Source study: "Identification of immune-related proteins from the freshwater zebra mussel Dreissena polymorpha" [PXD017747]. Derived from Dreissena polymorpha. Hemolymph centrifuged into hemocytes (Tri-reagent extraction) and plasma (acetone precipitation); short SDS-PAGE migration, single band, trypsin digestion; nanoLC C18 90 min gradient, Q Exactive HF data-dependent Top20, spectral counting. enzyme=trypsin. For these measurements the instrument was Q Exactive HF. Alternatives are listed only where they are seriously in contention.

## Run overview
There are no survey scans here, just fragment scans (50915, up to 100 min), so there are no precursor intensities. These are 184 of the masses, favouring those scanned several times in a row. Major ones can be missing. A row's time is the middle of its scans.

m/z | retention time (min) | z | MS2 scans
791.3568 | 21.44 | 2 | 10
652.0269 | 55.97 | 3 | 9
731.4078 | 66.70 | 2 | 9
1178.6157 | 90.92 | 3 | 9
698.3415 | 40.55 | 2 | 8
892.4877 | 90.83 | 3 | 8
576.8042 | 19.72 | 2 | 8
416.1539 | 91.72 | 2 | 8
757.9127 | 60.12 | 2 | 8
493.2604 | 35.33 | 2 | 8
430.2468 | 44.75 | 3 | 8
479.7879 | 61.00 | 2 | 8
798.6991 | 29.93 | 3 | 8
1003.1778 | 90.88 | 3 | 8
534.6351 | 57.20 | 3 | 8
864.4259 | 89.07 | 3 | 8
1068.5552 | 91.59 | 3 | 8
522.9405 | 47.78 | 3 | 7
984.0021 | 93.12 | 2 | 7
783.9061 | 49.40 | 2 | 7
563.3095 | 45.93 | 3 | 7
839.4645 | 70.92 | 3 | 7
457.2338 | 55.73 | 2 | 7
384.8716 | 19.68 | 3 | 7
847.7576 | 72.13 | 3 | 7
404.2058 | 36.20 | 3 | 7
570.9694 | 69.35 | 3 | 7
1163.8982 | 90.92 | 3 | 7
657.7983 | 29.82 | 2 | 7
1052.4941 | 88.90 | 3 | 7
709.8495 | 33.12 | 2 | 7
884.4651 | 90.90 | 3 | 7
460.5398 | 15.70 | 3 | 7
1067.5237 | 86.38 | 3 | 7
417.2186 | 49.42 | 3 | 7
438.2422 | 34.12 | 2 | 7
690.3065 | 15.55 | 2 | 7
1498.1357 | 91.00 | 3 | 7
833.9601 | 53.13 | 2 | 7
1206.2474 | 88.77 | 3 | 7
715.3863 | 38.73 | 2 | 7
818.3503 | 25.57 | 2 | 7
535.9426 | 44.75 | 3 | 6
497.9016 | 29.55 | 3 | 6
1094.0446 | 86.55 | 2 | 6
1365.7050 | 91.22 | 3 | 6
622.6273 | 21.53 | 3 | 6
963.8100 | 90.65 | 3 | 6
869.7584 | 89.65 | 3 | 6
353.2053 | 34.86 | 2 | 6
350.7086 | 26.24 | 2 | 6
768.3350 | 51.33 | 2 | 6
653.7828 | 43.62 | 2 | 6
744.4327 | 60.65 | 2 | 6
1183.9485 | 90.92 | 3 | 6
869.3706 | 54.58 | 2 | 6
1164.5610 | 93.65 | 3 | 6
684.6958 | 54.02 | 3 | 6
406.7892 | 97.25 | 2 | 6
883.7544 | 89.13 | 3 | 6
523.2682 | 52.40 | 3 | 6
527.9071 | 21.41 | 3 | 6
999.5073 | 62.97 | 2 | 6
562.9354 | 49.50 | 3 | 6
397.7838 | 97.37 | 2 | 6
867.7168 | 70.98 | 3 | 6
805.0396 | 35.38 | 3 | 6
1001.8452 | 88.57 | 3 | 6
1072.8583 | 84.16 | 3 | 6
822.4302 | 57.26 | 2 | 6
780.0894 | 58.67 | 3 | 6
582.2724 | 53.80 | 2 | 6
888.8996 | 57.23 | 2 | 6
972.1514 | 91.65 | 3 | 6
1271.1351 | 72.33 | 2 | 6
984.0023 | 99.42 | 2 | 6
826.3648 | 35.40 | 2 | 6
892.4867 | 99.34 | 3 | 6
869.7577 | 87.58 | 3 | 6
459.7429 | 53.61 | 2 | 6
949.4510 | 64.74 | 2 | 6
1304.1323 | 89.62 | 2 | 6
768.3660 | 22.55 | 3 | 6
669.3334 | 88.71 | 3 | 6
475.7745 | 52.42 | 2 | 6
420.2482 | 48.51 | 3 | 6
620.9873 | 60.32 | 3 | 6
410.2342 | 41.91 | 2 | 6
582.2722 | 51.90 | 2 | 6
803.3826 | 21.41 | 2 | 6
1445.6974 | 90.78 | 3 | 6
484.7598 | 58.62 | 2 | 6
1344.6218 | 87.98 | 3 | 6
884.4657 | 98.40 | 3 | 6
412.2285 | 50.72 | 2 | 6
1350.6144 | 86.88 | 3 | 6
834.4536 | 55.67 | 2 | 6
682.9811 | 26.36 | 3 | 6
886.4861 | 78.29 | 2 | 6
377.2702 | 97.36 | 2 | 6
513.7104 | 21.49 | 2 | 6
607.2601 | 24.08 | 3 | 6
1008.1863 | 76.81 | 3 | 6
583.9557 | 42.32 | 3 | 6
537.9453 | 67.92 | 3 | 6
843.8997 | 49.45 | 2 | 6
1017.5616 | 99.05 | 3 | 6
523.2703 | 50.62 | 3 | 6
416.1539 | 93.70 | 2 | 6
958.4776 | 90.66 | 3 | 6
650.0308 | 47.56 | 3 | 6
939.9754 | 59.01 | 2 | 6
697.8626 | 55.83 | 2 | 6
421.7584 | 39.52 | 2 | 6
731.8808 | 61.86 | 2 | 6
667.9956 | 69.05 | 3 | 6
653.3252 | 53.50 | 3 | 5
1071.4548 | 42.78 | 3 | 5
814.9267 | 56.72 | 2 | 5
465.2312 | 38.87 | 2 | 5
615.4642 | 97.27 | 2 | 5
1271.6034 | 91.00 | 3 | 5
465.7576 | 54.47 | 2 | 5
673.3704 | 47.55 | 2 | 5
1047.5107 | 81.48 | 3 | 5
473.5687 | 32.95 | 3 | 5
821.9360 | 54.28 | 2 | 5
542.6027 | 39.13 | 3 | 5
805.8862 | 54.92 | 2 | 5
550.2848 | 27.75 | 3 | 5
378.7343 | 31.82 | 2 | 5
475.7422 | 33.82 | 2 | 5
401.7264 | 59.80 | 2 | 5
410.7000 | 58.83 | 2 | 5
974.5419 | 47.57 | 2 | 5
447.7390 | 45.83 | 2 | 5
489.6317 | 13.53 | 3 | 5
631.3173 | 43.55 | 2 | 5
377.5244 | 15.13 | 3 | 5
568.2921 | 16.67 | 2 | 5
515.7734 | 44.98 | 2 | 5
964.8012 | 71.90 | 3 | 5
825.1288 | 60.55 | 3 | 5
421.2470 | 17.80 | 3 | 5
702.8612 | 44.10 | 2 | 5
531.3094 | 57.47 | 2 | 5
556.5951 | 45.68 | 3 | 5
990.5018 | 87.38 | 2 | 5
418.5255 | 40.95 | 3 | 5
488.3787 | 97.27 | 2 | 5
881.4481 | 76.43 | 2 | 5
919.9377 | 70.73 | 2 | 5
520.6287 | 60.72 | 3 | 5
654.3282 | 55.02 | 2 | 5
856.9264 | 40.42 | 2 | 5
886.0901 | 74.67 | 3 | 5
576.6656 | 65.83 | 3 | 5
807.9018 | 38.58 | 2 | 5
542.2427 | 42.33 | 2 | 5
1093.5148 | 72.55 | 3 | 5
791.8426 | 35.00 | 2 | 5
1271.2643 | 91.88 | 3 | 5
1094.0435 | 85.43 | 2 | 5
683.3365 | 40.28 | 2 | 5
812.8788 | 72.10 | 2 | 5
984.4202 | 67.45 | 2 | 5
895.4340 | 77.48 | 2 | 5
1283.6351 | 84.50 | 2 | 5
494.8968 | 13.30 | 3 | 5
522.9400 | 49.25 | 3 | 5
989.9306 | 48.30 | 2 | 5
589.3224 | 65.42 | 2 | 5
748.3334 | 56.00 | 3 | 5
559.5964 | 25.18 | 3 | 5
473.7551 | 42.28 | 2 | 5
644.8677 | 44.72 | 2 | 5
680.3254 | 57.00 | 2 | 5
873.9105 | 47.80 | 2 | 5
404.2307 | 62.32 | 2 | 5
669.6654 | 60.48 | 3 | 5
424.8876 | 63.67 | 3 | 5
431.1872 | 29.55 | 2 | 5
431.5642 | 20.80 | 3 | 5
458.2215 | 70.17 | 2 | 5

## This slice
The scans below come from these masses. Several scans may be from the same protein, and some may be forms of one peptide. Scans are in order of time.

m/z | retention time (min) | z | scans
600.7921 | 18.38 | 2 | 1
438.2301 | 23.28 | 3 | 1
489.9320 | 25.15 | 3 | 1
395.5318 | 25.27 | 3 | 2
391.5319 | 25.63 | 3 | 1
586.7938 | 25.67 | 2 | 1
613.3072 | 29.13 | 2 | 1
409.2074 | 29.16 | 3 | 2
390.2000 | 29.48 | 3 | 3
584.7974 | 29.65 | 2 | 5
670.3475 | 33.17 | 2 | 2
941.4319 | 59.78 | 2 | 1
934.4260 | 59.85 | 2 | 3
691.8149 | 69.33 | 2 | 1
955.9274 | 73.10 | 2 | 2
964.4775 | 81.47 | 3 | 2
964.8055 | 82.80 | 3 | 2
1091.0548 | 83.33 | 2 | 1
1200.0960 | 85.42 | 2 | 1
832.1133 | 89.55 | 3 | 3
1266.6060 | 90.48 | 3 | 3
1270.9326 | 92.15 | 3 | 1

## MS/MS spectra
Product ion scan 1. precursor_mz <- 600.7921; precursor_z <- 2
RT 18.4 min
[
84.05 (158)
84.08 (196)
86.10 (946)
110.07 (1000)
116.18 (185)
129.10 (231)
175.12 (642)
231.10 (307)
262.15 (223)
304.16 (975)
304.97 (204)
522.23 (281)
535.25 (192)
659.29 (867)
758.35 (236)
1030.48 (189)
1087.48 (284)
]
Fragment annotation:
175.12: y1+
304.16: y2+
522.23: y3+
659.29: y4+
758.35: y5+
1030.48: y8+
1087.48: y9+
535.25: y9-H2O++
84.05: imm. E-H2O
86.10: imm. L/I
110.07: imm. H
Leading candidate: IGSGQVHW[Dioxidation]ER
Confidence: fairly high, 90%
Other contenders: -

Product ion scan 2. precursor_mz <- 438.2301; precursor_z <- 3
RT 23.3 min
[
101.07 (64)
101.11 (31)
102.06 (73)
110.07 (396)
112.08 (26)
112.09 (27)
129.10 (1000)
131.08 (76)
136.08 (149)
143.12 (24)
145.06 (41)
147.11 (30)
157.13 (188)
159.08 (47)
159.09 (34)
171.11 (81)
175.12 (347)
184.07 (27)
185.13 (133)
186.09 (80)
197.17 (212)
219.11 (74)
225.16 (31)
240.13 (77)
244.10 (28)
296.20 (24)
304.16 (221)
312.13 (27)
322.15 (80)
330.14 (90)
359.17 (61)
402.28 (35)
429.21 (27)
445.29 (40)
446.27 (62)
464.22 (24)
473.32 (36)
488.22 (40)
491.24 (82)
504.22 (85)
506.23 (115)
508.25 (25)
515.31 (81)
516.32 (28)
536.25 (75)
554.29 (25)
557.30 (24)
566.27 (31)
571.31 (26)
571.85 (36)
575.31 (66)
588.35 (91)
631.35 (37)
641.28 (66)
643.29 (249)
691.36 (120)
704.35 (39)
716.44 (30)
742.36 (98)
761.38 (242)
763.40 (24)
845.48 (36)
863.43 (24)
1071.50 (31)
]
Fragment annotation:
175.12: y1+
304.16: y2+
506.23: y3+
643.29: y4+
322.15: y4++
742.36: y5+
464.22: y7++
1071.50: y9+
536.25: y9++
571.31: b6+
488.22: y3-H2O+
225.16: b2-NH3+
554.29: b6-NH3+
101.11: a1+
330.14: GSGQ internal
101.07: imm. Q
102.06: imm. E
110.07: imm. H
112.09: imm. R-NH3
159.09: imm. W
Leading candidate: KIGSGQVHW[Oxidation]ER
Confidence: medium, 75%
Other contenders: -

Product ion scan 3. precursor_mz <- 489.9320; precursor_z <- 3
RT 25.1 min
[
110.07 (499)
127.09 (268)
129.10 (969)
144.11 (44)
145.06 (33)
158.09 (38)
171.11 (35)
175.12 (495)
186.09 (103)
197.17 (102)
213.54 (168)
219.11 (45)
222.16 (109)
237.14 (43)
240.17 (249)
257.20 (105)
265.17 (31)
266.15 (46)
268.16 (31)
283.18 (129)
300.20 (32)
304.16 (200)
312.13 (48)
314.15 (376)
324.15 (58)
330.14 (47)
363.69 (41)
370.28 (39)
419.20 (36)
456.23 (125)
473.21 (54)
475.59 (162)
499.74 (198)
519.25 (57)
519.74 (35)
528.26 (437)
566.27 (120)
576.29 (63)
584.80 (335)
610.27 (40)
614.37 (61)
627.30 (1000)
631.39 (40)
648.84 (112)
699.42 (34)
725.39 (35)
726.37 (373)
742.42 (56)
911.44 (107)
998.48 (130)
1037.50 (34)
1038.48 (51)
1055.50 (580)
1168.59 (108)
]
Fragment annotation:
175.12: y1+
304.16: y2+
627.30: y4+
314.15: y4++
726.37: y5+
363.69: y5++
456.23: y7++
998.48: y8+
499.74: y8++
1055.50: y9+
528.26: y9++
1168.59: y10+
584.80: y10++
300.20: b2+
614.37: b6+
742.42: b7+
158.09: y1-NH3+
473.21: y3-NH3+
610.27: y4-NH3+
419.20: y6-NH3++
1037.50: y9-H2O+
1038.48: y9-NH3+
519.25: y9-H2O++
519.74: y9-NH3++
576.29: y10-NH3++
283.18: b2-NH3+
725.39: b7-NH3+
145.06: GS internal
171.11: IG internal
186.09: GQ internal
237.14: VH internal
324.15: HW internal
330.14: GSGQ internal
110.07: imm. H
Leading candidate: KK[Carbamyl]IGSGQVHWER
Confidence: medium, 65%
Other contenders: K[Carbamyl]KIGSGQVHWER (very low, 10%); [Carbamyl]-KKIGSGQVHWER (very low, 10%)

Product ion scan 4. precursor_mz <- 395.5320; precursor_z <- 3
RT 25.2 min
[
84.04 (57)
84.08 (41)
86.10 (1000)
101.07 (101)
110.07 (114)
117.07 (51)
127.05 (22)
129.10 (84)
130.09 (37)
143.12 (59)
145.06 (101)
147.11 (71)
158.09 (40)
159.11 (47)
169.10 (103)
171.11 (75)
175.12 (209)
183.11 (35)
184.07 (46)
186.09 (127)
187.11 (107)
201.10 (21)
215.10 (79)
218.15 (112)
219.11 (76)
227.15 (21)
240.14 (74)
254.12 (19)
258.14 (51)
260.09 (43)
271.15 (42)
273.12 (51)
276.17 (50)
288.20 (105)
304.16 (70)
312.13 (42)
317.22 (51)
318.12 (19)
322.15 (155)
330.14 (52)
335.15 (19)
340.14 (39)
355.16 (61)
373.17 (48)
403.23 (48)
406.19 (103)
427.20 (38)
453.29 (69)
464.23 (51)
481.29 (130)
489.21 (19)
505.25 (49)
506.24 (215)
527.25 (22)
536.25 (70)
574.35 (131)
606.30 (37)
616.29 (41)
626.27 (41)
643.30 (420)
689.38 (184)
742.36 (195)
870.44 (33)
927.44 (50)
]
Against scan 1, the neutral mass is about 16.00 Da lighter. The peaks in common include that scan's y1+ and y2+. Shifted by that mass: that scan's y3+ to 506.24, y4+ to 643.30, y5+ to 742.36.
Fragment annotation:
175.12: y1+
304.16: y2+
506.24: y3+
643.30: y4+
322.15: y4++
742.36: y5+
927.44: y7+
464.23: y7++
536.25: y9++
171.11: b2+
258.14: b3+
158.09: y1-NH3+
489.21: y3-NH3+
626.27: y4-NH3+
427.20: y6-NH3++
527.25: y9-H2O++
240.14: b3-H2O+
143.12: a2+
117.07: GS-CO internal
127.05: GS-H2O internal
145.06: GS internal
186.09: GQ internal
273.12: SGQ internal
330.14: GSGQ internal
340.14: HW[Oxidation] internal
84.04: imm. E-H2O
86.10: imm. L/I
101.07: imm. Q
110.07: imm. H
Leading candidate: IGSGQVHW[Oxidation]ER
Confidence: fairly high, 90%
Other contenders: -

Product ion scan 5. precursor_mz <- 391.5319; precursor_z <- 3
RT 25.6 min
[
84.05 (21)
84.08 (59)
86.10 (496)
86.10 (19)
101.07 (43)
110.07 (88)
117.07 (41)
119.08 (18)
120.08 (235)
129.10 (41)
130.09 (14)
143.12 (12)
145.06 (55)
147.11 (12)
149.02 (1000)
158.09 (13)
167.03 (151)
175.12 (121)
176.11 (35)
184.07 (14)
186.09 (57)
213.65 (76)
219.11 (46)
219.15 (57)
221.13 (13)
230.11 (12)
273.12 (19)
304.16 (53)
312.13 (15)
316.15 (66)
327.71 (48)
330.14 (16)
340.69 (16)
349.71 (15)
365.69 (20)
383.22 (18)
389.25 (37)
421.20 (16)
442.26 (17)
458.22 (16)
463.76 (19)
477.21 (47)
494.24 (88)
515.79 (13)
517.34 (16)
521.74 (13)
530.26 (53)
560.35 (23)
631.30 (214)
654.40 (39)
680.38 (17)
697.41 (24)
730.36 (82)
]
Relative to scan 4, this peptide measures about 12.00 Da lighter. Recurring here: scan 4's y1+ and y2+. Shifted by that mass, divided by the ion's charge: that scan's y3+ to 494.24, y4+ to 631.30, y4++ to 316.15, y5+ to 730.36, y7++ to 458.22.
Fragment annotation:
175.12: y1+
304.16: y2+
494.24: y3+
631.30: y4+
316.15: y4++
730.36: y5+
365.69: y5++
458.22: y7++
530.26: y9++
158.09: y1-NH3+
477.21: y3-NH3+
421.20: y6-NH3++
521.74: y9-NH3++
143.12: a2+
273.12: SGQ internal
330.14: GSGQ internal
84.05: imm. E-H2O
86.10: imm. L/I
101.07: imm. Q
110.07: imm. H
Leading candidate: IGSGQVHW[Trp->Kynurenin]ER
Confidence: fairly high, 90%
Other contenders: -

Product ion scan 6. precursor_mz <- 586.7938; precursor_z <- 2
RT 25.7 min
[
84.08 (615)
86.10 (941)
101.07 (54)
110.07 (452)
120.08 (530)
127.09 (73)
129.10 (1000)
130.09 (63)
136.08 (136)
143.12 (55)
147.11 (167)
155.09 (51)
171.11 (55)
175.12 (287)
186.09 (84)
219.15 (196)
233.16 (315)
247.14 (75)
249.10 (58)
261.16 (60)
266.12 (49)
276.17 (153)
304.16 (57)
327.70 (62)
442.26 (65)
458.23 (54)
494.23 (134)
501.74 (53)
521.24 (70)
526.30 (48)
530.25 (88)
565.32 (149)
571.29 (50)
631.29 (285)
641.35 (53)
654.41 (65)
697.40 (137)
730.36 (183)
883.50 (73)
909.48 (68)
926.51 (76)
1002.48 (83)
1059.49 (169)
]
Same neutral mass as scan 5, in a different charge state and at about the same time. Shared peaks include that scan's y1+, y2+, y3+, y4+, y5+, y7++ and y9++.
Fragment annotation:
175.12: y1+
304.16: y2+
494.23: y3+
631.29: y4+
730.36: y5+
458.23: y7++
1002.48: y8+
501.74: y8++
1059.49: y9+
530.25: y9++
171.11: b2+
521.24: y9-H2O++
143.12: a2+
86.10: imm. L/I
101.07: imm. Q
110.07: imm. H
Leading candidate: IGSGQVHW[Trp->Kynurenin]ER
Confidence: fairly high, 90%
Other contenders: -

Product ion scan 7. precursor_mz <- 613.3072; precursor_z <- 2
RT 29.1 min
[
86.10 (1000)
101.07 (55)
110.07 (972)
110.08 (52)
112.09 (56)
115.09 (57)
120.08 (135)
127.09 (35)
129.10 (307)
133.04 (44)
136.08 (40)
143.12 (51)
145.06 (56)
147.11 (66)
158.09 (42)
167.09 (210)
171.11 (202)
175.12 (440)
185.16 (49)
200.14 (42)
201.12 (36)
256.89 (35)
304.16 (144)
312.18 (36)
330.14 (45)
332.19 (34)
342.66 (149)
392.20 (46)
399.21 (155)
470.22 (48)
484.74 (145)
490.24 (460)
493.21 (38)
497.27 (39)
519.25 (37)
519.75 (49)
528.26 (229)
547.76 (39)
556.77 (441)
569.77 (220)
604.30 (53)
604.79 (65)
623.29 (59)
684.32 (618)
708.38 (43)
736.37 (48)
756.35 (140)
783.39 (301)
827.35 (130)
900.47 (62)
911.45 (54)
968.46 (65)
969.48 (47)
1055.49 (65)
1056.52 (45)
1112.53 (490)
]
Relative to scan 1, the neutral mass is about 25.03 Da heavier. Recurring here: scan 1's y1+ and y2+. Moved by the same mass: that scan's y4+ to 684.32, y5+ to 783.39, y8+ to 1055.49, y9+ to 1112.53.
Fragment annotation:
175.12: y1+
304.16: y2+
490.24: y3+
684.32: y4+
783.39: y5+
392.20: y5++
911.45: y6+
968.46: y7+
484.74: y7++
1055.49: y8+
528.26: y8++
1112.53: y9+
556.77: y9++
171.11: b2+
736.37: b7+
158.09: y1-NH3+
519.25: y8-H2O++
519.75: y8-NH3++
547.76: y9-H2O++
143.12: a2+
604.30: precursor-H2O++
604.79: precursor-NH3++
145.06: GS internal
330.14: GSGQ internal
86.10: imm. L/I
101.07: imm. Q
110.07: imm. H
112.09: imm. R-NH3
Leading candidate: IGSGQVH[Carbamidomethyl]WER
Confidence: fairly high, 90%
Other contenders: -

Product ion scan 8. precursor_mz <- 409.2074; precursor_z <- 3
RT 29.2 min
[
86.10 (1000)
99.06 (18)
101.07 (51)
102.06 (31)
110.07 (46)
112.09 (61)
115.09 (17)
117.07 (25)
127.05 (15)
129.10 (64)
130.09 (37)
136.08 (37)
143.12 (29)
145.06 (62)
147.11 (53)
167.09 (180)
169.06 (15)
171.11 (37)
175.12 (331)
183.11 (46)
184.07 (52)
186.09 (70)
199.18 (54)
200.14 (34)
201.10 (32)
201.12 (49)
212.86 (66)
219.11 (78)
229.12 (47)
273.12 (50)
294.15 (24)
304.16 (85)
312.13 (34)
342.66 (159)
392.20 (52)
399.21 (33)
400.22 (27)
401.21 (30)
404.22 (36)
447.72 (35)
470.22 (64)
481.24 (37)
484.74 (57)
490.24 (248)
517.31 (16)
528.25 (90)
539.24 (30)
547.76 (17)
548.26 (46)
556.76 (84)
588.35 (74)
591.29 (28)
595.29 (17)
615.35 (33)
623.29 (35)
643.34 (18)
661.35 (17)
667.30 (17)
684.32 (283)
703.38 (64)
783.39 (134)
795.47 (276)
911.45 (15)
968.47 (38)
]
Same neutral mass as scan 7, in a different charge state and at about the same time. Recurring here: that scan's y4+, y5+, y5++, y6+, y7+, y7++, y8++ and y9++.
Fragment annotation:
175.12: y1+
304.16: y2+
490.24: y3+
684.32: y4+
342.66: y4++
783.39: y5+
392.20: y5++
911.45: y6+
968.47: y7+
484.74: y7++
528.25: y8++
556.76: y9++
171.11: b2+
667.30: y4-NH3+
447.72: y6-NH3++
547.76: y9-H2O++
143.12: a2+
117.07: GS-CO internal
127.05: GS-H2O internal
145.06: GS internal
186.09: GQ internal
273.12: SGQ internal
294.15: VH[Carbamidomethyl] internal
86.10: imm. L/I
101.07: imm. Q
102.06: imm. E
110.07: imm. H
112.09: imm. R-NH3
Leading candidate: IGSGQVH[Carbamidomethyl]WER
Confidence: fairly high, 90%
Other contenders: -

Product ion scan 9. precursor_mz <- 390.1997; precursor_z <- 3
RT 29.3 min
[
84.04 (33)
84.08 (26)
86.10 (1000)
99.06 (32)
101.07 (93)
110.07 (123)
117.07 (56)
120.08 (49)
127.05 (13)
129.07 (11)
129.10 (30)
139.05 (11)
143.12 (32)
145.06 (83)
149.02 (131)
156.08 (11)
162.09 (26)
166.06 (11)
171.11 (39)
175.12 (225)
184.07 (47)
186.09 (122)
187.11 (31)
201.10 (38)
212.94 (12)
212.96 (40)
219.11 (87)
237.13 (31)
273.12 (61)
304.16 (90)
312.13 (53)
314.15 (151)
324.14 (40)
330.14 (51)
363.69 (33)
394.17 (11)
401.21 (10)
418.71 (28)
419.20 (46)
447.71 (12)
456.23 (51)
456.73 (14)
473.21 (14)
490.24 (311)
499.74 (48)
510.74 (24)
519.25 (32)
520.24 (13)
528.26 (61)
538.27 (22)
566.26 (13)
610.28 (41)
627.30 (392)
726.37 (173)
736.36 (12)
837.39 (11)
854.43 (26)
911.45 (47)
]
Relative to scan 7, the neutral mass is about 57.02 Da lighter. Shared peaks include scan 7's b2+, y1+, y2+ and y3+. Moved by the same mass, divided by the ion's charge: scan 7's y4+ to 627.30, y5+ to 726.37, y5++ to 363.69, y6+ to 854.43, y7+ to 911.45.
Fragment annotation:
175.12: y1+
304.16: y2+
490.24: y3+
627.30: y4+
314.15: y4++
726.37: y5+
363.69: y5++
854.43: y6+
911.45: y7+
499.74: y8++
528.26: y9++
171.11: b2+
473.21: y3-NH3+
610.28: y4-NH3+
837.39: y6-NH3+
418.71: y6-H2O++
419.20: y6-NH3++
447.71: y7-NH3++
519.25: y9-H2O++
143.12: a2+
117.07: GS-CO internal
127.05: GS-H2O internal
145.06: GS internal
186.09: GQ internal
237.13: VH internal
273.12: SGQ internal
324.14: HW internal
330.14: GSGQ internal
84.04: imm. E-H2O
86.10: imm. L/I
101.07: imm. Q
110.07: imm. H
Leading candidate: IGSGQVHWER
Confidence: high, 99%
Other contenders: -

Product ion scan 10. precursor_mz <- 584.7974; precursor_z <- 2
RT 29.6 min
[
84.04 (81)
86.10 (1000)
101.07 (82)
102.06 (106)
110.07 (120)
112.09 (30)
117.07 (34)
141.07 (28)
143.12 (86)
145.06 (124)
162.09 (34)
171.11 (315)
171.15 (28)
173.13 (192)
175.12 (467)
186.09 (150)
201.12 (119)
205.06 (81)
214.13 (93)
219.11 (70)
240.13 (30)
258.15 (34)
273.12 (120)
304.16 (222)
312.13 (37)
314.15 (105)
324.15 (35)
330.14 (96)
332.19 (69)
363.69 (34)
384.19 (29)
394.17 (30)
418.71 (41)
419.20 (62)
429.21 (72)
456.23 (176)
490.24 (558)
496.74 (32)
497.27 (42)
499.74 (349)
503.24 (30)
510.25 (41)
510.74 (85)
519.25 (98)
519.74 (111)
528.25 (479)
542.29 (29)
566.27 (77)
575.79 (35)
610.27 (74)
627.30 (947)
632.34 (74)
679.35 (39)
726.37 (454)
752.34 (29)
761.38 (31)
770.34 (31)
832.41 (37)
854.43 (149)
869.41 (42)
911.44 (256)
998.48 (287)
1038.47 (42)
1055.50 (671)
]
The same neutral mass as scan 9, in a different charge state and at about the same time. Recurring here: that scan's y3+, y4+, y5+, y5++, y6+, y7+, y8++ and y9++.
Fragment annotation:
175.12: y1+
304.16: y2+
490.24: y3+
627.30: y4+
726.37: y5+
363.69: y5++
854.43: y6+
911.44: y7+
456.23: y7++
998.48: y8+
499.74: y8++
1055.50: y9+
528.25: y9++
171.11: b2+
258.15: b3+
542.29: b6+
679.35: b7+
610.27: y4-NH3+
418.71: y6-H2O++
419.20: y6-NH3++
1038.47: y9-NH3+
519.25: y9-H2O++
519.74: y9-NH3++
240.13: b3-H2O+
143.12: a2+
575.79: precursor-H2O++
117.07: GS-CO internal
145.06: GS internal
186.09: GQ internal
273.12: SGQ internal
330.14: GSGQ internal
84.04: imm. E-H2O
86.10: imm. L/I
101.07: imm. Q
102.06: imm. E
110.07: imm. H
112.09: imm. R-NH3
Leading candidate: IGSGQVHWER
Confidence: high, 99%
Other contenders: -

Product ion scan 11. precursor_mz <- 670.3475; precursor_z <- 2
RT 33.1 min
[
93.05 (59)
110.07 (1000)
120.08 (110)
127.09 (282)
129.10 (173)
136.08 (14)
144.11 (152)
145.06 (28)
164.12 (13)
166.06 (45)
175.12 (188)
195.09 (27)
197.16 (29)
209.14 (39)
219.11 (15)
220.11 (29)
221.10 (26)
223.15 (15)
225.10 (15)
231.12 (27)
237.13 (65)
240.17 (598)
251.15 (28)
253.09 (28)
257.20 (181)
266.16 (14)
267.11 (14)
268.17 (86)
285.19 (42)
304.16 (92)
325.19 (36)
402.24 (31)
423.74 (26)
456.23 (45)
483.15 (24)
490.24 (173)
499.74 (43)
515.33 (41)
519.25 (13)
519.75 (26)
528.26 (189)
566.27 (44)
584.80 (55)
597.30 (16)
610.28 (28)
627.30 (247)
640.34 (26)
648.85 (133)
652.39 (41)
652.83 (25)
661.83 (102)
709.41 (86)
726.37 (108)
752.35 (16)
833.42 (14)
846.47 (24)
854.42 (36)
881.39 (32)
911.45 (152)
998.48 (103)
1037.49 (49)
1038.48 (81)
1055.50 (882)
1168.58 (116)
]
Relative to scan 8, the neutral mass is about 114.08 Da heavier. Recurring here: scan 8's y1+, y2+ and y3+. Shifted by that mass: scan 8's b2+ to 285.19.
Fragment annotation:
175.12: y1+
304.16: y2+
490.24: y3+
627.30: y4+
726.37: y5+
854.42: y6+
911.45: y7+
456.23: y7++
998.48: y8+
499.74: y8++
1055.50: y9+
528.26: y9++
1168.58: y10+
584.80: y10++
285.19: b2+
610.28: y4-NH3+
1037.49: y9-H2O+
1038.48: y9-NH3+
519.25: y9-H2O++
519.75: y9-NH3++
268.17: b2-NH3+
325.19: b3-NH3+
597.30: b6-NH3+
144.11: a1+
257.20: a2+
661.83: precursor-NH3++
145.06: GS internal
209.14: VH-CO internal
237.13: VH internal
110.07: imm. H
Leading candidate: K[Carbamyl]IGSGQVHWER
Confidence: fairly high, 85%
Other contenders: -

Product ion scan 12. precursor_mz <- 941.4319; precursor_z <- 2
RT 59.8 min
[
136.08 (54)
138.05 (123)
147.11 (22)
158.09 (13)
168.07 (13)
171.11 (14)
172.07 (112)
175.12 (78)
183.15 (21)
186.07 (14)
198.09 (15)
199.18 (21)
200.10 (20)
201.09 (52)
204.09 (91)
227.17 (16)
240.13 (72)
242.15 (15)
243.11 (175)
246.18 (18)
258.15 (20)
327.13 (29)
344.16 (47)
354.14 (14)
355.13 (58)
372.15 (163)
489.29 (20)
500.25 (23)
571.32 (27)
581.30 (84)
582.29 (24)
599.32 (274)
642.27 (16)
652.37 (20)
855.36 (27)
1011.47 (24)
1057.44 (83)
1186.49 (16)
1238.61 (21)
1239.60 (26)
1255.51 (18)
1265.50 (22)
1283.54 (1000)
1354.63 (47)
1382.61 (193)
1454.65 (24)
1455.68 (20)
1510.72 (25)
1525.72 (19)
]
Fragment annotation: none made
Leading candidate: unidentified

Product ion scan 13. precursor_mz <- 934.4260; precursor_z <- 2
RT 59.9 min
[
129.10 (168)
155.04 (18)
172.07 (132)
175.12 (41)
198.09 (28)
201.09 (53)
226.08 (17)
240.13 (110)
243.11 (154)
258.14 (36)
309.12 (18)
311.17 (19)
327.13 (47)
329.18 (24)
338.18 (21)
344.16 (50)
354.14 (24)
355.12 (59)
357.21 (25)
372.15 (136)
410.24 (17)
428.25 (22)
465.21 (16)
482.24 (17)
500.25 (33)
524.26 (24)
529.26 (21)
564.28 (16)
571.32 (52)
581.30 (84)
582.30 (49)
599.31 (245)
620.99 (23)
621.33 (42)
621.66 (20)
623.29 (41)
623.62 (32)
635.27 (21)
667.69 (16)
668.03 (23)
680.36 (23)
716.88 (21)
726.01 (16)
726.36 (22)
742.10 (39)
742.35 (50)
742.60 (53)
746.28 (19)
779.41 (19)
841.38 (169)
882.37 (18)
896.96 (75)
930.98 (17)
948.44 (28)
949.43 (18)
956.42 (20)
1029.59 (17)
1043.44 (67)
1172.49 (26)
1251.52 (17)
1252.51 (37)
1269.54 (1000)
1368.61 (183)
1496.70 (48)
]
Fragment annotation:
175.12: y1+
338.18: y2+
524.26: y3+
841.38: y5+
956.42: y6+
1043.44: y7+
1172.49: y8+
1269.54: y9+
635.27: y9++
1368.61: y10+
1496.70: y11+
172.07: b2+
243.11: b3+
372.15: b4+
500.25: b5+
599.31: b6+
1251.52: y9-H2O+
1252.51: y9-NH3+
155.04: b2-NH3+
226.08: b3-NH3+
354.14: b4-H2O+
355.12: b4-NH3+
482.24: b5-H2O+
581.30: b6-H2O+
344.16: a4+
571.32: a6+
201.09: AE internal
240.13: EK-H2O internal
258.14: EK internal
311.17: AEK-H2O internal
329.18: AEK internal
357.21: EKV internal
428.25: AEKV internal
746.28: PESDMW internal
Leading candidate: GNAEKVPESDMWWYR
Confidence: high, 99%
Other contenders: -

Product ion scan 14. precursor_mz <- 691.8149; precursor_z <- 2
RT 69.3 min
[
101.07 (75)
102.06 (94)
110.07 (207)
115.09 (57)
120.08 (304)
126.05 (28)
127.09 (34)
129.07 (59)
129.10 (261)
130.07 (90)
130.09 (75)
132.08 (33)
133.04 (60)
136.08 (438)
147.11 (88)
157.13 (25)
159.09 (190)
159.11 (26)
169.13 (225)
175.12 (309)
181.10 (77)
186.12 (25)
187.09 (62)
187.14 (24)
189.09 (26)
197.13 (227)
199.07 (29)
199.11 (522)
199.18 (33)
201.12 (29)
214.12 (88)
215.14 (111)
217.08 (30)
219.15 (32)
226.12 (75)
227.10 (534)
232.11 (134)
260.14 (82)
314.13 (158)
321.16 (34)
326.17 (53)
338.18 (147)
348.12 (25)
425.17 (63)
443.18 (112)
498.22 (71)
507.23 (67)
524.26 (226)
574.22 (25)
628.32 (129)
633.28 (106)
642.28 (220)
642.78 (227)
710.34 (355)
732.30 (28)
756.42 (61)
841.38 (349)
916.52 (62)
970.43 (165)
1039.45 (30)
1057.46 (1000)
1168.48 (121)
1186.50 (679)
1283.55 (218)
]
Fragment annotation: none made
Leading candidate: no reliable match

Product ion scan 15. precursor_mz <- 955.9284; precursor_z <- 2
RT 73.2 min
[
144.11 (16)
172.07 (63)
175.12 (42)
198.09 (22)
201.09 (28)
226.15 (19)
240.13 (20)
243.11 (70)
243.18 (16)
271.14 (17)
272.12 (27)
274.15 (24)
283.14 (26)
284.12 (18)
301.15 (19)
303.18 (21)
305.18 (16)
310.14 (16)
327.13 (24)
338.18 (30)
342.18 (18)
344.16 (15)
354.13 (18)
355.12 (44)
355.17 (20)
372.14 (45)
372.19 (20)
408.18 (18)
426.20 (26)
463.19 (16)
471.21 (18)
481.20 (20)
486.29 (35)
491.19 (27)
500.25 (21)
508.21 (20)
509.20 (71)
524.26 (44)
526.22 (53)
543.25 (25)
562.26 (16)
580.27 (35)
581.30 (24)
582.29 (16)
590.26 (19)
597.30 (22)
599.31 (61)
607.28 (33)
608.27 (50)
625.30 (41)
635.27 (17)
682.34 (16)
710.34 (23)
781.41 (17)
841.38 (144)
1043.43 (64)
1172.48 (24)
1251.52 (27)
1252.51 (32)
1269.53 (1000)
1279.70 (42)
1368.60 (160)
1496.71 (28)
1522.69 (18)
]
Relative to scan 13, the neutral mass is about 43.00 Da heavier. Recurring here: that scan's y2+, y3+, y5+, y7+, y8+, y9+, y9++ and y10+. Moved by the same mass: that scan's b5+ to 543.25.
Fragment annotation:
175.12: y1+
338.18: y2+
524.26: y3+
710.34: y4+
841.38: y5+
1043.43: y7+
1172.48: y8+
1269.53: y9+
635.27: y9++
1368.60: y10+
172.07: b2+
243.11: b3+
543.25: b5+
1251.52: y9-H2O+
1252.51: y9-NH3+
1522.69: y11-NH3+
526.22: b5-NH3+
625.30: b6-NH3+
426.20: b8-NH3++
201.09: AE internal
283.14: EK[Carbamyl]-H2O internal
301.15: EK[Carbamyl] internal
372.19: AEK[Carbamyl] internal
Leading candidate: GNAEK[Carbamyl]VPESDMWWYR
Confidence: fairly high, 90%
Other contenders: -

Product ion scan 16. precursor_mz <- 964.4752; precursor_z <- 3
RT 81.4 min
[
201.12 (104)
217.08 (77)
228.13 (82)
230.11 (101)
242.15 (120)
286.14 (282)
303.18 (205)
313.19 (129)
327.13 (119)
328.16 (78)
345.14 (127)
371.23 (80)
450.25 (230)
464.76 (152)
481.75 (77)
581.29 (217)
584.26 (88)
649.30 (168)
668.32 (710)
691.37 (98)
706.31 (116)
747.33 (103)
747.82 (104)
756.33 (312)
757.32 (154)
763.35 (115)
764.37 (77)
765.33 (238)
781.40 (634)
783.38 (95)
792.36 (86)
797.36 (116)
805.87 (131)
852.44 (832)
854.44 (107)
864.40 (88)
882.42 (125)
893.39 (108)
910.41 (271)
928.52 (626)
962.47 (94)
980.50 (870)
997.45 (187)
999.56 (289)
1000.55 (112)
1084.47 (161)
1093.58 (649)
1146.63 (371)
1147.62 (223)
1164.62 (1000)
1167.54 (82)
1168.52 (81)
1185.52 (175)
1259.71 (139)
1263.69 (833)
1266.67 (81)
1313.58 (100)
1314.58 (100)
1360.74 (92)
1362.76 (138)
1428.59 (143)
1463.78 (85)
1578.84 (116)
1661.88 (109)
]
Fragment annotation:
303.18: y3+
450.25: y4+
581.29: y5+
668.32: y6+
781.40: y7+
852.44: y8+
980.50: y9+
1093.58: y10+
1164.62: y11+
1263.69: y12+
1362.76: y13+
1578.84: y15+
649.30: b5+
763.35: b7+
910.41: b8+
997.45: b9+
1185.52: b11+
1313.58: b12+
765.33: b14++
864.40: b16++
764.37: y7-NH3+
481.75: y9-H2O++
893.39: b8-NH3+
584.26: b11-H2O++
756.33: b14-H2O++
805.87: b15-H2O++
882.42: a8+
201.12: TV internal
217.08: DT internal
230.11: TQ internal
242.15: LQ internal
313.19: ALQ internal
327.13: TQD-H2O internal
345.14: TQD internal
371.23: TVVA internal
1314.58: b12+ isotope
Leading candidate: QRNSYGGFSSTQDTVVALQALSMFGAR
Confidence: high, 99%
Other contenders: -

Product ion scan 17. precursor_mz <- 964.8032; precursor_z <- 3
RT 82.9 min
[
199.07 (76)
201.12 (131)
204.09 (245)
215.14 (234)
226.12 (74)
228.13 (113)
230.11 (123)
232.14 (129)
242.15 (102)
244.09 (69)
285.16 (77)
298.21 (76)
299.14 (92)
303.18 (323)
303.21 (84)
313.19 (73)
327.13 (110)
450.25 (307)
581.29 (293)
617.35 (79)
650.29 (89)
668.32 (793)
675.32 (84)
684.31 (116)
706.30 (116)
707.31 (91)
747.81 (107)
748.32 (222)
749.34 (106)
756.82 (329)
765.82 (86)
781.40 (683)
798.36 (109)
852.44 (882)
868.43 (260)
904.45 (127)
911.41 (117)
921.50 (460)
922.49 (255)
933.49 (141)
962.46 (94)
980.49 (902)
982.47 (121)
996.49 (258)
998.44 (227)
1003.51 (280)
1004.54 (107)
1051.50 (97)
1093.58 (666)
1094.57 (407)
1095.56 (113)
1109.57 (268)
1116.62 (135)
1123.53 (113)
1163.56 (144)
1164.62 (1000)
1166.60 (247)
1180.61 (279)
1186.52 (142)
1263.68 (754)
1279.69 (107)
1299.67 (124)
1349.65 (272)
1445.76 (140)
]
Compared with scan 16, this peptide measures about 0.98 Da heavier. The peaks in common include that scan's y5+, y6+, y7+, y8+, y9+, y10+, y11+ and y12+. Moved by the same mass, divided by the ion's charge: scan 16's b5+ to 650.29, b8+ to 911.41, b9+ to 998.44, b11+ to 1186.52, b14++ to 765.82.
Fragment annotation:
303.18: y3+
450.25: y4+
581.29: y5+
668.32: y6+
781.40: y7+
852.44: y8+
980.49: y9+
1093.58: y10+
1164.62: y11+
1263.68: y12+
285.16: b2+
650.29: b5+
707.31: b6+
911.41: b8+
998.44: b9+
1186.52: b11+
765.82: b14++
706.30: b13-H2O++
756.82: b14-H2O++
201.12: TV internal
230.11: TQ internal
242.15: LQ internal
244.09: QD internal
313.19: ALQ internal
Leading candidate: QRN[Deamidated]SYGGFSSTQDTVVALQALSMFGAR
Confidence: low, 60%
Other contenders: Q[Deamidated]RNSYGGFSSTQDTVVALQALSMFGAR (very low, 35%)

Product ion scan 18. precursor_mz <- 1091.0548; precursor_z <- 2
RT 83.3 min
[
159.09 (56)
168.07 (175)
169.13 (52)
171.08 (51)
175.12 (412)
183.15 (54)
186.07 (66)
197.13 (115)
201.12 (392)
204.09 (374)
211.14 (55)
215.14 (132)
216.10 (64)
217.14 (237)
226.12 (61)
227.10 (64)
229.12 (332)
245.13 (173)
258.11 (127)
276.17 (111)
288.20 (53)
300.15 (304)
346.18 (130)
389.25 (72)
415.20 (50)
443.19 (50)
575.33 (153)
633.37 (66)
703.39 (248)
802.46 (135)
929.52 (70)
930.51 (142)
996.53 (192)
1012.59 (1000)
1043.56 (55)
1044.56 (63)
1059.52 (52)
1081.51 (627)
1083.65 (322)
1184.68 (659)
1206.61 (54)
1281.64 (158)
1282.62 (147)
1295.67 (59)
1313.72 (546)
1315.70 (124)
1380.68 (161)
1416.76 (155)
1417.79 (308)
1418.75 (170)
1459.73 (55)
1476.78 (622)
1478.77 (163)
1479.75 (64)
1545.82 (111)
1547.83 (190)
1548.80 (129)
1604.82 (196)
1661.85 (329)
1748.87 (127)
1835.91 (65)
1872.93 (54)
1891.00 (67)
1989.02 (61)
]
Fragment annotation:
175.12: y1+
276.17: y2+
389.25: y3+
575.33: y4+
703.39: y5+
802.46: y6+
1012.59: y8+
1083.65: y9+
1184.68: y10+
1313.72: y11+
1476.78: y12+
1547.83: y13+
1604.82: y14+
1661.85: y15+
1748.87: y16+
1835.91: y17+
245.13: b2+
346.18: b3+
1459.73: y12-NH3+
415.20: b4-H2O+
217.14: a2+
183.15: PI-CO internal
197.13: LT-H2O internal
211.14: PI internal
215.14: LT internal
159.09: imm. W
Leading candidate: MLTSSGGAYETAPIVQWLTR
Confidence: high, 99%
Other contenders: -

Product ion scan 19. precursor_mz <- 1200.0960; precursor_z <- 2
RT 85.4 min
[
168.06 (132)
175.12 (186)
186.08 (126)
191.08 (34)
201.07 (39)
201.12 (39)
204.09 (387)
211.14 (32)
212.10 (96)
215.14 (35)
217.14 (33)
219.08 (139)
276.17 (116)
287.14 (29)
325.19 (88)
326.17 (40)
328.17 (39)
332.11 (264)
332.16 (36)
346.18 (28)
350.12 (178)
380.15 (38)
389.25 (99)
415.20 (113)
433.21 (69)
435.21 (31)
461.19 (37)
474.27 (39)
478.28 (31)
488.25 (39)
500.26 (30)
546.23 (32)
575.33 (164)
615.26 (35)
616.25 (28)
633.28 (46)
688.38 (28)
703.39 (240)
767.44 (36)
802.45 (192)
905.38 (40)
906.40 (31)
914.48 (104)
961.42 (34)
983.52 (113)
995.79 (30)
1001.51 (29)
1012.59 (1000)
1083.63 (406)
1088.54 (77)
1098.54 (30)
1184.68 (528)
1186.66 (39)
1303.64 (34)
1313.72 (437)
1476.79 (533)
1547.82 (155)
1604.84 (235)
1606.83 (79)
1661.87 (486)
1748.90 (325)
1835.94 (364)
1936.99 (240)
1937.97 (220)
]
Compared with scan 18, this peptide measures about 218.08 Da heavier. Recurring here: that scan's y10+, y11+, y12+, y13+, y14+, y15+, y16+ and y17+.
Fragment annotation:
175.12: y1+
276.17: y2+
389.25: y3+
575.33: y4+
703.39: y5+
802.45: y6+
1012.59: y8+
1083.63: y9+
1184.68: y10+
1313.72: y11+
1476.79: y12+
1547.82: y13+
1604.84: y14+
1661.87: y15+
1748.90: y16+
1835.94: y17+
1936.99: y18+
219.08: b2+
350.12: b3+
201.07: b2-H2O+
332.11: b3-H2O+
546.23: b5-H2O+
633.28: b6-H2O+
905.38: b10-H2O+
191.08: a2+
211.14: PI internal
215.14: LT internal
328.17: MLT-H2O internal
346.18: MLT internal
433.21: SMLT internal
Leading candidate: MSMLTSSGGAYETAPIVQWLTR
Confidence: high, 99%
Other contenders: -

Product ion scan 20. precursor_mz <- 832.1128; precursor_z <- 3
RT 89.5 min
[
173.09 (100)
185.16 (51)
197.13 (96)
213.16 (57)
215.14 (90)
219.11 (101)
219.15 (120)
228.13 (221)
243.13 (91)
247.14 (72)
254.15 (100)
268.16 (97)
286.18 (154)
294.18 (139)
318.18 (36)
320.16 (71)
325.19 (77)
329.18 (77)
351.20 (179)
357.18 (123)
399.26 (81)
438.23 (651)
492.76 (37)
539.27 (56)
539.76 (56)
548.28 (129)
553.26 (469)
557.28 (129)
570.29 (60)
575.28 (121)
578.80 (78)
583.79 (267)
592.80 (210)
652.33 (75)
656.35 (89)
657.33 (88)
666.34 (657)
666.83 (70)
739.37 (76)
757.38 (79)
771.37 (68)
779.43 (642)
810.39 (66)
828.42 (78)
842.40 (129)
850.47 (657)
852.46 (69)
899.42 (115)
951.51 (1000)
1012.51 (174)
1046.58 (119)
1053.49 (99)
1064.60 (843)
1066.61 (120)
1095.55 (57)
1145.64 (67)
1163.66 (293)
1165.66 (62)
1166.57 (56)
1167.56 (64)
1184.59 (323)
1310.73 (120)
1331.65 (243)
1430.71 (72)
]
Fragment annotation:
294.18: y2+
351.20: y3+
438.23: y4+
553.26: y5+
666.34: y6+
779.43: y7+
850.47: y8+
951.51: y9+
1064.60: y10+
1163.66: y11+
1310.73: y12+
228.13: b3+
357.18: b4+
771.37: b8+
842.40: b9+
899.42: b10+
1012.51: b11+
557.28: b12++
1184.59: b13+
592.80: b13++
1331.65: b14+
1430.71: b15+
1046.58: y10-H2O+
1145.64: y11-H2O+
1095.55: b12-H2O+
548.28: b12-H2O++
1166.57: b13-H2O+
1167.56: b13-NH3+
583.79: b13-H2O++
657.33: b14-H2O++
329.18: a4+
173.09: TA internal
185.16: VL-CO internal
197.13: LT-H2O internal
213.16: VL internal
215.14: LT internal
219.11: AF internal
219.15: FV-CO internal
243.13: LE internal
247.14: FV internal
268.16: LTA-H2O internal
286.18: LTA internal
318.18: AFV internal
320.16: TAF internal
399.26: LTAL internal
Leading candidate: GGLEGDNKAGLTAFVLTALIDSGFK
Confidence: high, 99%
Other contenders: -

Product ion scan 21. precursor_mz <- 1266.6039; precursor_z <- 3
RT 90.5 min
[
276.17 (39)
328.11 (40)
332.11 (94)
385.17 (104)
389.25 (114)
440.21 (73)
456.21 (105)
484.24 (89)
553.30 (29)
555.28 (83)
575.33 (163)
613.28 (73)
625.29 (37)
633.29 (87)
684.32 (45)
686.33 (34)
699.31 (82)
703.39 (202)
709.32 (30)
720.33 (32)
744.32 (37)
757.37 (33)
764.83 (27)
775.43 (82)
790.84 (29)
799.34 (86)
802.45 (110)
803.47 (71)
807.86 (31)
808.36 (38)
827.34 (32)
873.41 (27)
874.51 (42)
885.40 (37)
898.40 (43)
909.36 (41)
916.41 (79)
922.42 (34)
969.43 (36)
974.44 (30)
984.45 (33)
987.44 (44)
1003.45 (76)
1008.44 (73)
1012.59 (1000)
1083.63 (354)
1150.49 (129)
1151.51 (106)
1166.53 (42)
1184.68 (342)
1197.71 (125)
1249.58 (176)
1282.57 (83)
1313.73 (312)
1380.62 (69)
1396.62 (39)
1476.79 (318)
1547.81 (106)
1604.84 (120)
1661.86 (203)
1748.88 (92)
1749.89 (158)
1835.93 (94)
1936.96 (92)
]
Fragment annotation:
276.17: y2+
389.25: y3+
575.33: y4+
703.39: y5+
802.45: y6+
1012.59: y8+
1083.63: y9+
1184.68: y10+
1313.73: y11+
1476.79: y12+
1547.81: y13+
1604.84: y14+
1661.86: y15+
1748.88: y16+
1835.93: y17+
1936.96: y18+
456.21: b5+
555.28: b6+
684.32: b7+
916.41: b9+
987.44: b10+
1249.58: b12+
1380.62: b13+
898.40: b9-H2O+
969.43: b10-H2O+
385.17: PSAE internal
484.24: PSAEV internal
613.28: PSAEVE internal
1749.89: y16+ isotope
Leading candidate: APSAEVEMTAYVMM[Oxidation]SMLTSSGGAYETAPIVQWLTR selected as M+3
Confidence: low, 45%
Other contenders: APSAEVEMTAYVMMSM[Oxidation]LTSSGGAYETAPIVQWLTR selected as M+3 (low, 40%); APSAEVEMTAYVM[Oxidation]MSMLTSSGGAYETAPIVQWLTR selected as M+3 (very low, 15%)

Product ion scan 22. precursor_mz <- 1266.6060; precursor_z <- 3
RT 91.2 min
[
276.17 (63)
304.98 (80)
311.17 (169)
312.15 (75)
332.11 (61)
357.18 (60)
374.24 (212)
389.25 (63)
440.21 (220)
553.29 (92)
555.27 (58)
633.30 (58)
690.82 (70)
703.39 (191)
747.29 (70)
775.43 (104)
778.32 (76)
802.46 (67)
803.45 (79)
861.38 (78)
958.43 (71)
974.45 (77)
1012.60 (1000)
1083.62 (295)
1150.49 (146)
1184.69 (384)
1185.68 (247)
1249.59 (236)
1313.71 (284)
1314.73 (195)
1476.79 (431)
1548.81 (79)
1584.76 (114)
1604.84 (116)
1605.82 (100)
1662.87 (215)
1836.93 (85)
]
Fragment annotation:
276.17: y2+
389.25: y3+
703.39: y5+
802.46: y6+
1012.60: y8+
1083.62: y9+
1184.69: y10+
1313.71: y11+
1476.79: y12+
1604.84: y14+
555.27: b6+
1150.49: b11+
1249.59: b12+
803.45: y6+ isotope
Leading candidate: APSAEVEMTAYVMMSM[Oxidation]LTSSGGAYETAPIVQWLTR selected as M+3
Confidence: low, 40%
Other contenders: APSAEVEMTAYVMM[Oxidation]SMLTSSGGAYETAPIVQWLTR selected as M+3 (very low, 30%); APSAEVEMTAYVM[Oxidation]MSMLTSSGGAYETAPIVQWLTR selected as M+3 (very low, 15%)

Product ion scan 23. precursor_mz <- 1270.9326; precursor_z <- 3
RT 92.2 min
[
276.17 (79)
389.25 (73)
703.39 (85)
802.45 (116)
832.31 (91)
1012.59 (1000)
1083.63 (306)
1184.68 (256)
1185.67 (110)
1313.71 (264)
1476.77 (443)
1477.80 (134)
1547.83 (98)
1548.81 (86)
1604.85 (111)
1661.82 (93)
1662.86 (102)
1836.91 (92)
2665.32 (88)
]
Fragment annotation:
276.17: y2+
389.25: y3+
703.39: y5+
802.45: y6+
1012.59: y8+
1083.63: y9+
1184.68: y10+
1313.71: y11+
1476.77: y12+
1547.83: y13+
1604.85: y14+
Leading candidate: APSAEVEM[Oxidation]TAYVM[Oxidation]MSMLTSSGGAYETAPIVQWLTR
Confidence: very low, 15%
Other contenders: APSAEVEM[Oxidation]TAYVMMSM[Oxidation]LTSSGGAYETAPIVQWLTR (very low, 15%); APSAEVEM[Oxidation]TAYVMM[Oxidation]SMLTSSGGAYETAPIVQWLTR (very low, 15%); APSAEVEMTAYVM[Oxidation]MSM[Oxidation]LTSSGGAYETAPIVQWLTR (very low, 15%)

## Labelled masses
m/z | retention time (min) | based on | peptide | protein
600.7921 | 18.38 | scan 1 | IGSGQVHW[Dioxidation]ER | Alpha-2-macroglobulin (A0A9D4K7I7)
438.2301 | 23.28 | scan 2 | KIGSGQVHW[Oxidation]ER (uncertain) | Alpha-2-macroglobulin (A0A9D4K7I7), if the peptide is right
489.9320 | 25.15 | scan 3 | KK[Carbamyl]IGSGQVHWER (site uncertain) | Alpha-2-macroglobulin (A0A9D4K7I7)
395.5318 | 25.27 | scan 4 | IGSGQVHW[Oxidation]ER | Alpha-2-macroglobulin (A0A9D4K7I7)
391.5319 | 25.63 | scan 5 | IGSGQVHW[Trp->Kynurenin]ER | Alpha-2-macroglobulin (A0A9D4K7I7)
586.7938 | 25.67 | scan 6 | IGSGQVHW[Trp->Kynurenin]ER | Alpha-2-macroglobulin (A0A9D4K7I7)
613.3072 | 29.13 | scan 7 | IGSGQVH[Carbamidomethyl]WER | Alpha-2-macroglobulin (A0A9D4K7I7)
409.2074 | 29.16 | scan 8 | IGSGQVH[Carbamidomethyl]WER | Alpha-2-macroglobulin (A0A9D4K7I7)
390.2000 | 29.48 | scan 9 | IGSGQVHWER | Alpha-2-macroglobulin (A0A9D4K7I7)
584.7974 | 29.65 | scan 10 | IGSGQVHWER | Alpha-2-macroglobulin (A0A9D4K7I7)
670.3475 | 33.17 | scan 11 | K[Carbamyl]IGSGQVHWER | Alpha-2-macroglobulin (A0A9D4K7I7)
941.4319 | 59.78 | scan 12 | unknown | -
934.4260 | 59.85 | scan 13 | GNAEKVPESDMWWYR | Alpha-2-macroglobulin (A0A9D4K7I7)
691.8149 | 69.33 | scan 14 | unknown | -
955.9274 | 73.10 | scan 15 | GNAEK[Carbamyl]VPESDMWWYR | Alpha-2-macroglobulin (A0A9D4K7I7)
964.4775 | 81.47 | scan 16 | QRNSYGGFSSTQDTVVALQALSMFGAR | Alpha-2-macroglobulin (A0A9D4K7I7)
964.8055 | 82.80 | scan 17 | QRN[Deamidated]SYGGFSSTQDTVVALQALSMFGAR (site uncertain) | Alpha-2-macroglobulin (A0A9D4K7I7)
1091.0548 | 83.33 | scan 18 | MLTSSGGAYETAPIVQWLTR | Alpha-2-macroglobulin (A0A9D4K7I7)
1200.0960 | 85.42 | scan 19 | MSMLTSSGGAYETAPIVQWLTR | Alpha-2-macroglobulin (A0A9D4K7I7)
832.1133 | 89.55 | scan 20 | GGLEGDNKAGLTAFVLTALIDSGFK | Alpha-2-macroglobulin (A0A9D4K7I7)
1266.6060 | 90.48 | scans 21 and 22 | APSAEVEMTAYVMM[Oxidation]SMLTSSGGAYETAPIVQWLTR selected as M+3 (site uncertain) | Alpha-2-macroglobulin (A0A9D4K7I7)
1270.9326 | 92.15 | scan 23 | APSAEVEM[Oxidation]TAYVM[Oxidation]MSMLTSSGGAYETAPIVQWLTR (only a guess) | Alpha-2-macroglobulin (A0A9D4K7I7), if the peptide is right

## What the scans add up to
- Scans 1, 3, 4, 5, 6, 7, 8, 9, 10, 11, 13, 15, 16, 17, 18, 19, 20, 21 and 22: 9 peptides of Alpha-2-macroglobulin (DPMN_107739, A0A9D4K7I7). These scans cover residues 1239-1263 and 1318-1406 of its 1786 residues. Scans 2 and 23 may belong here too.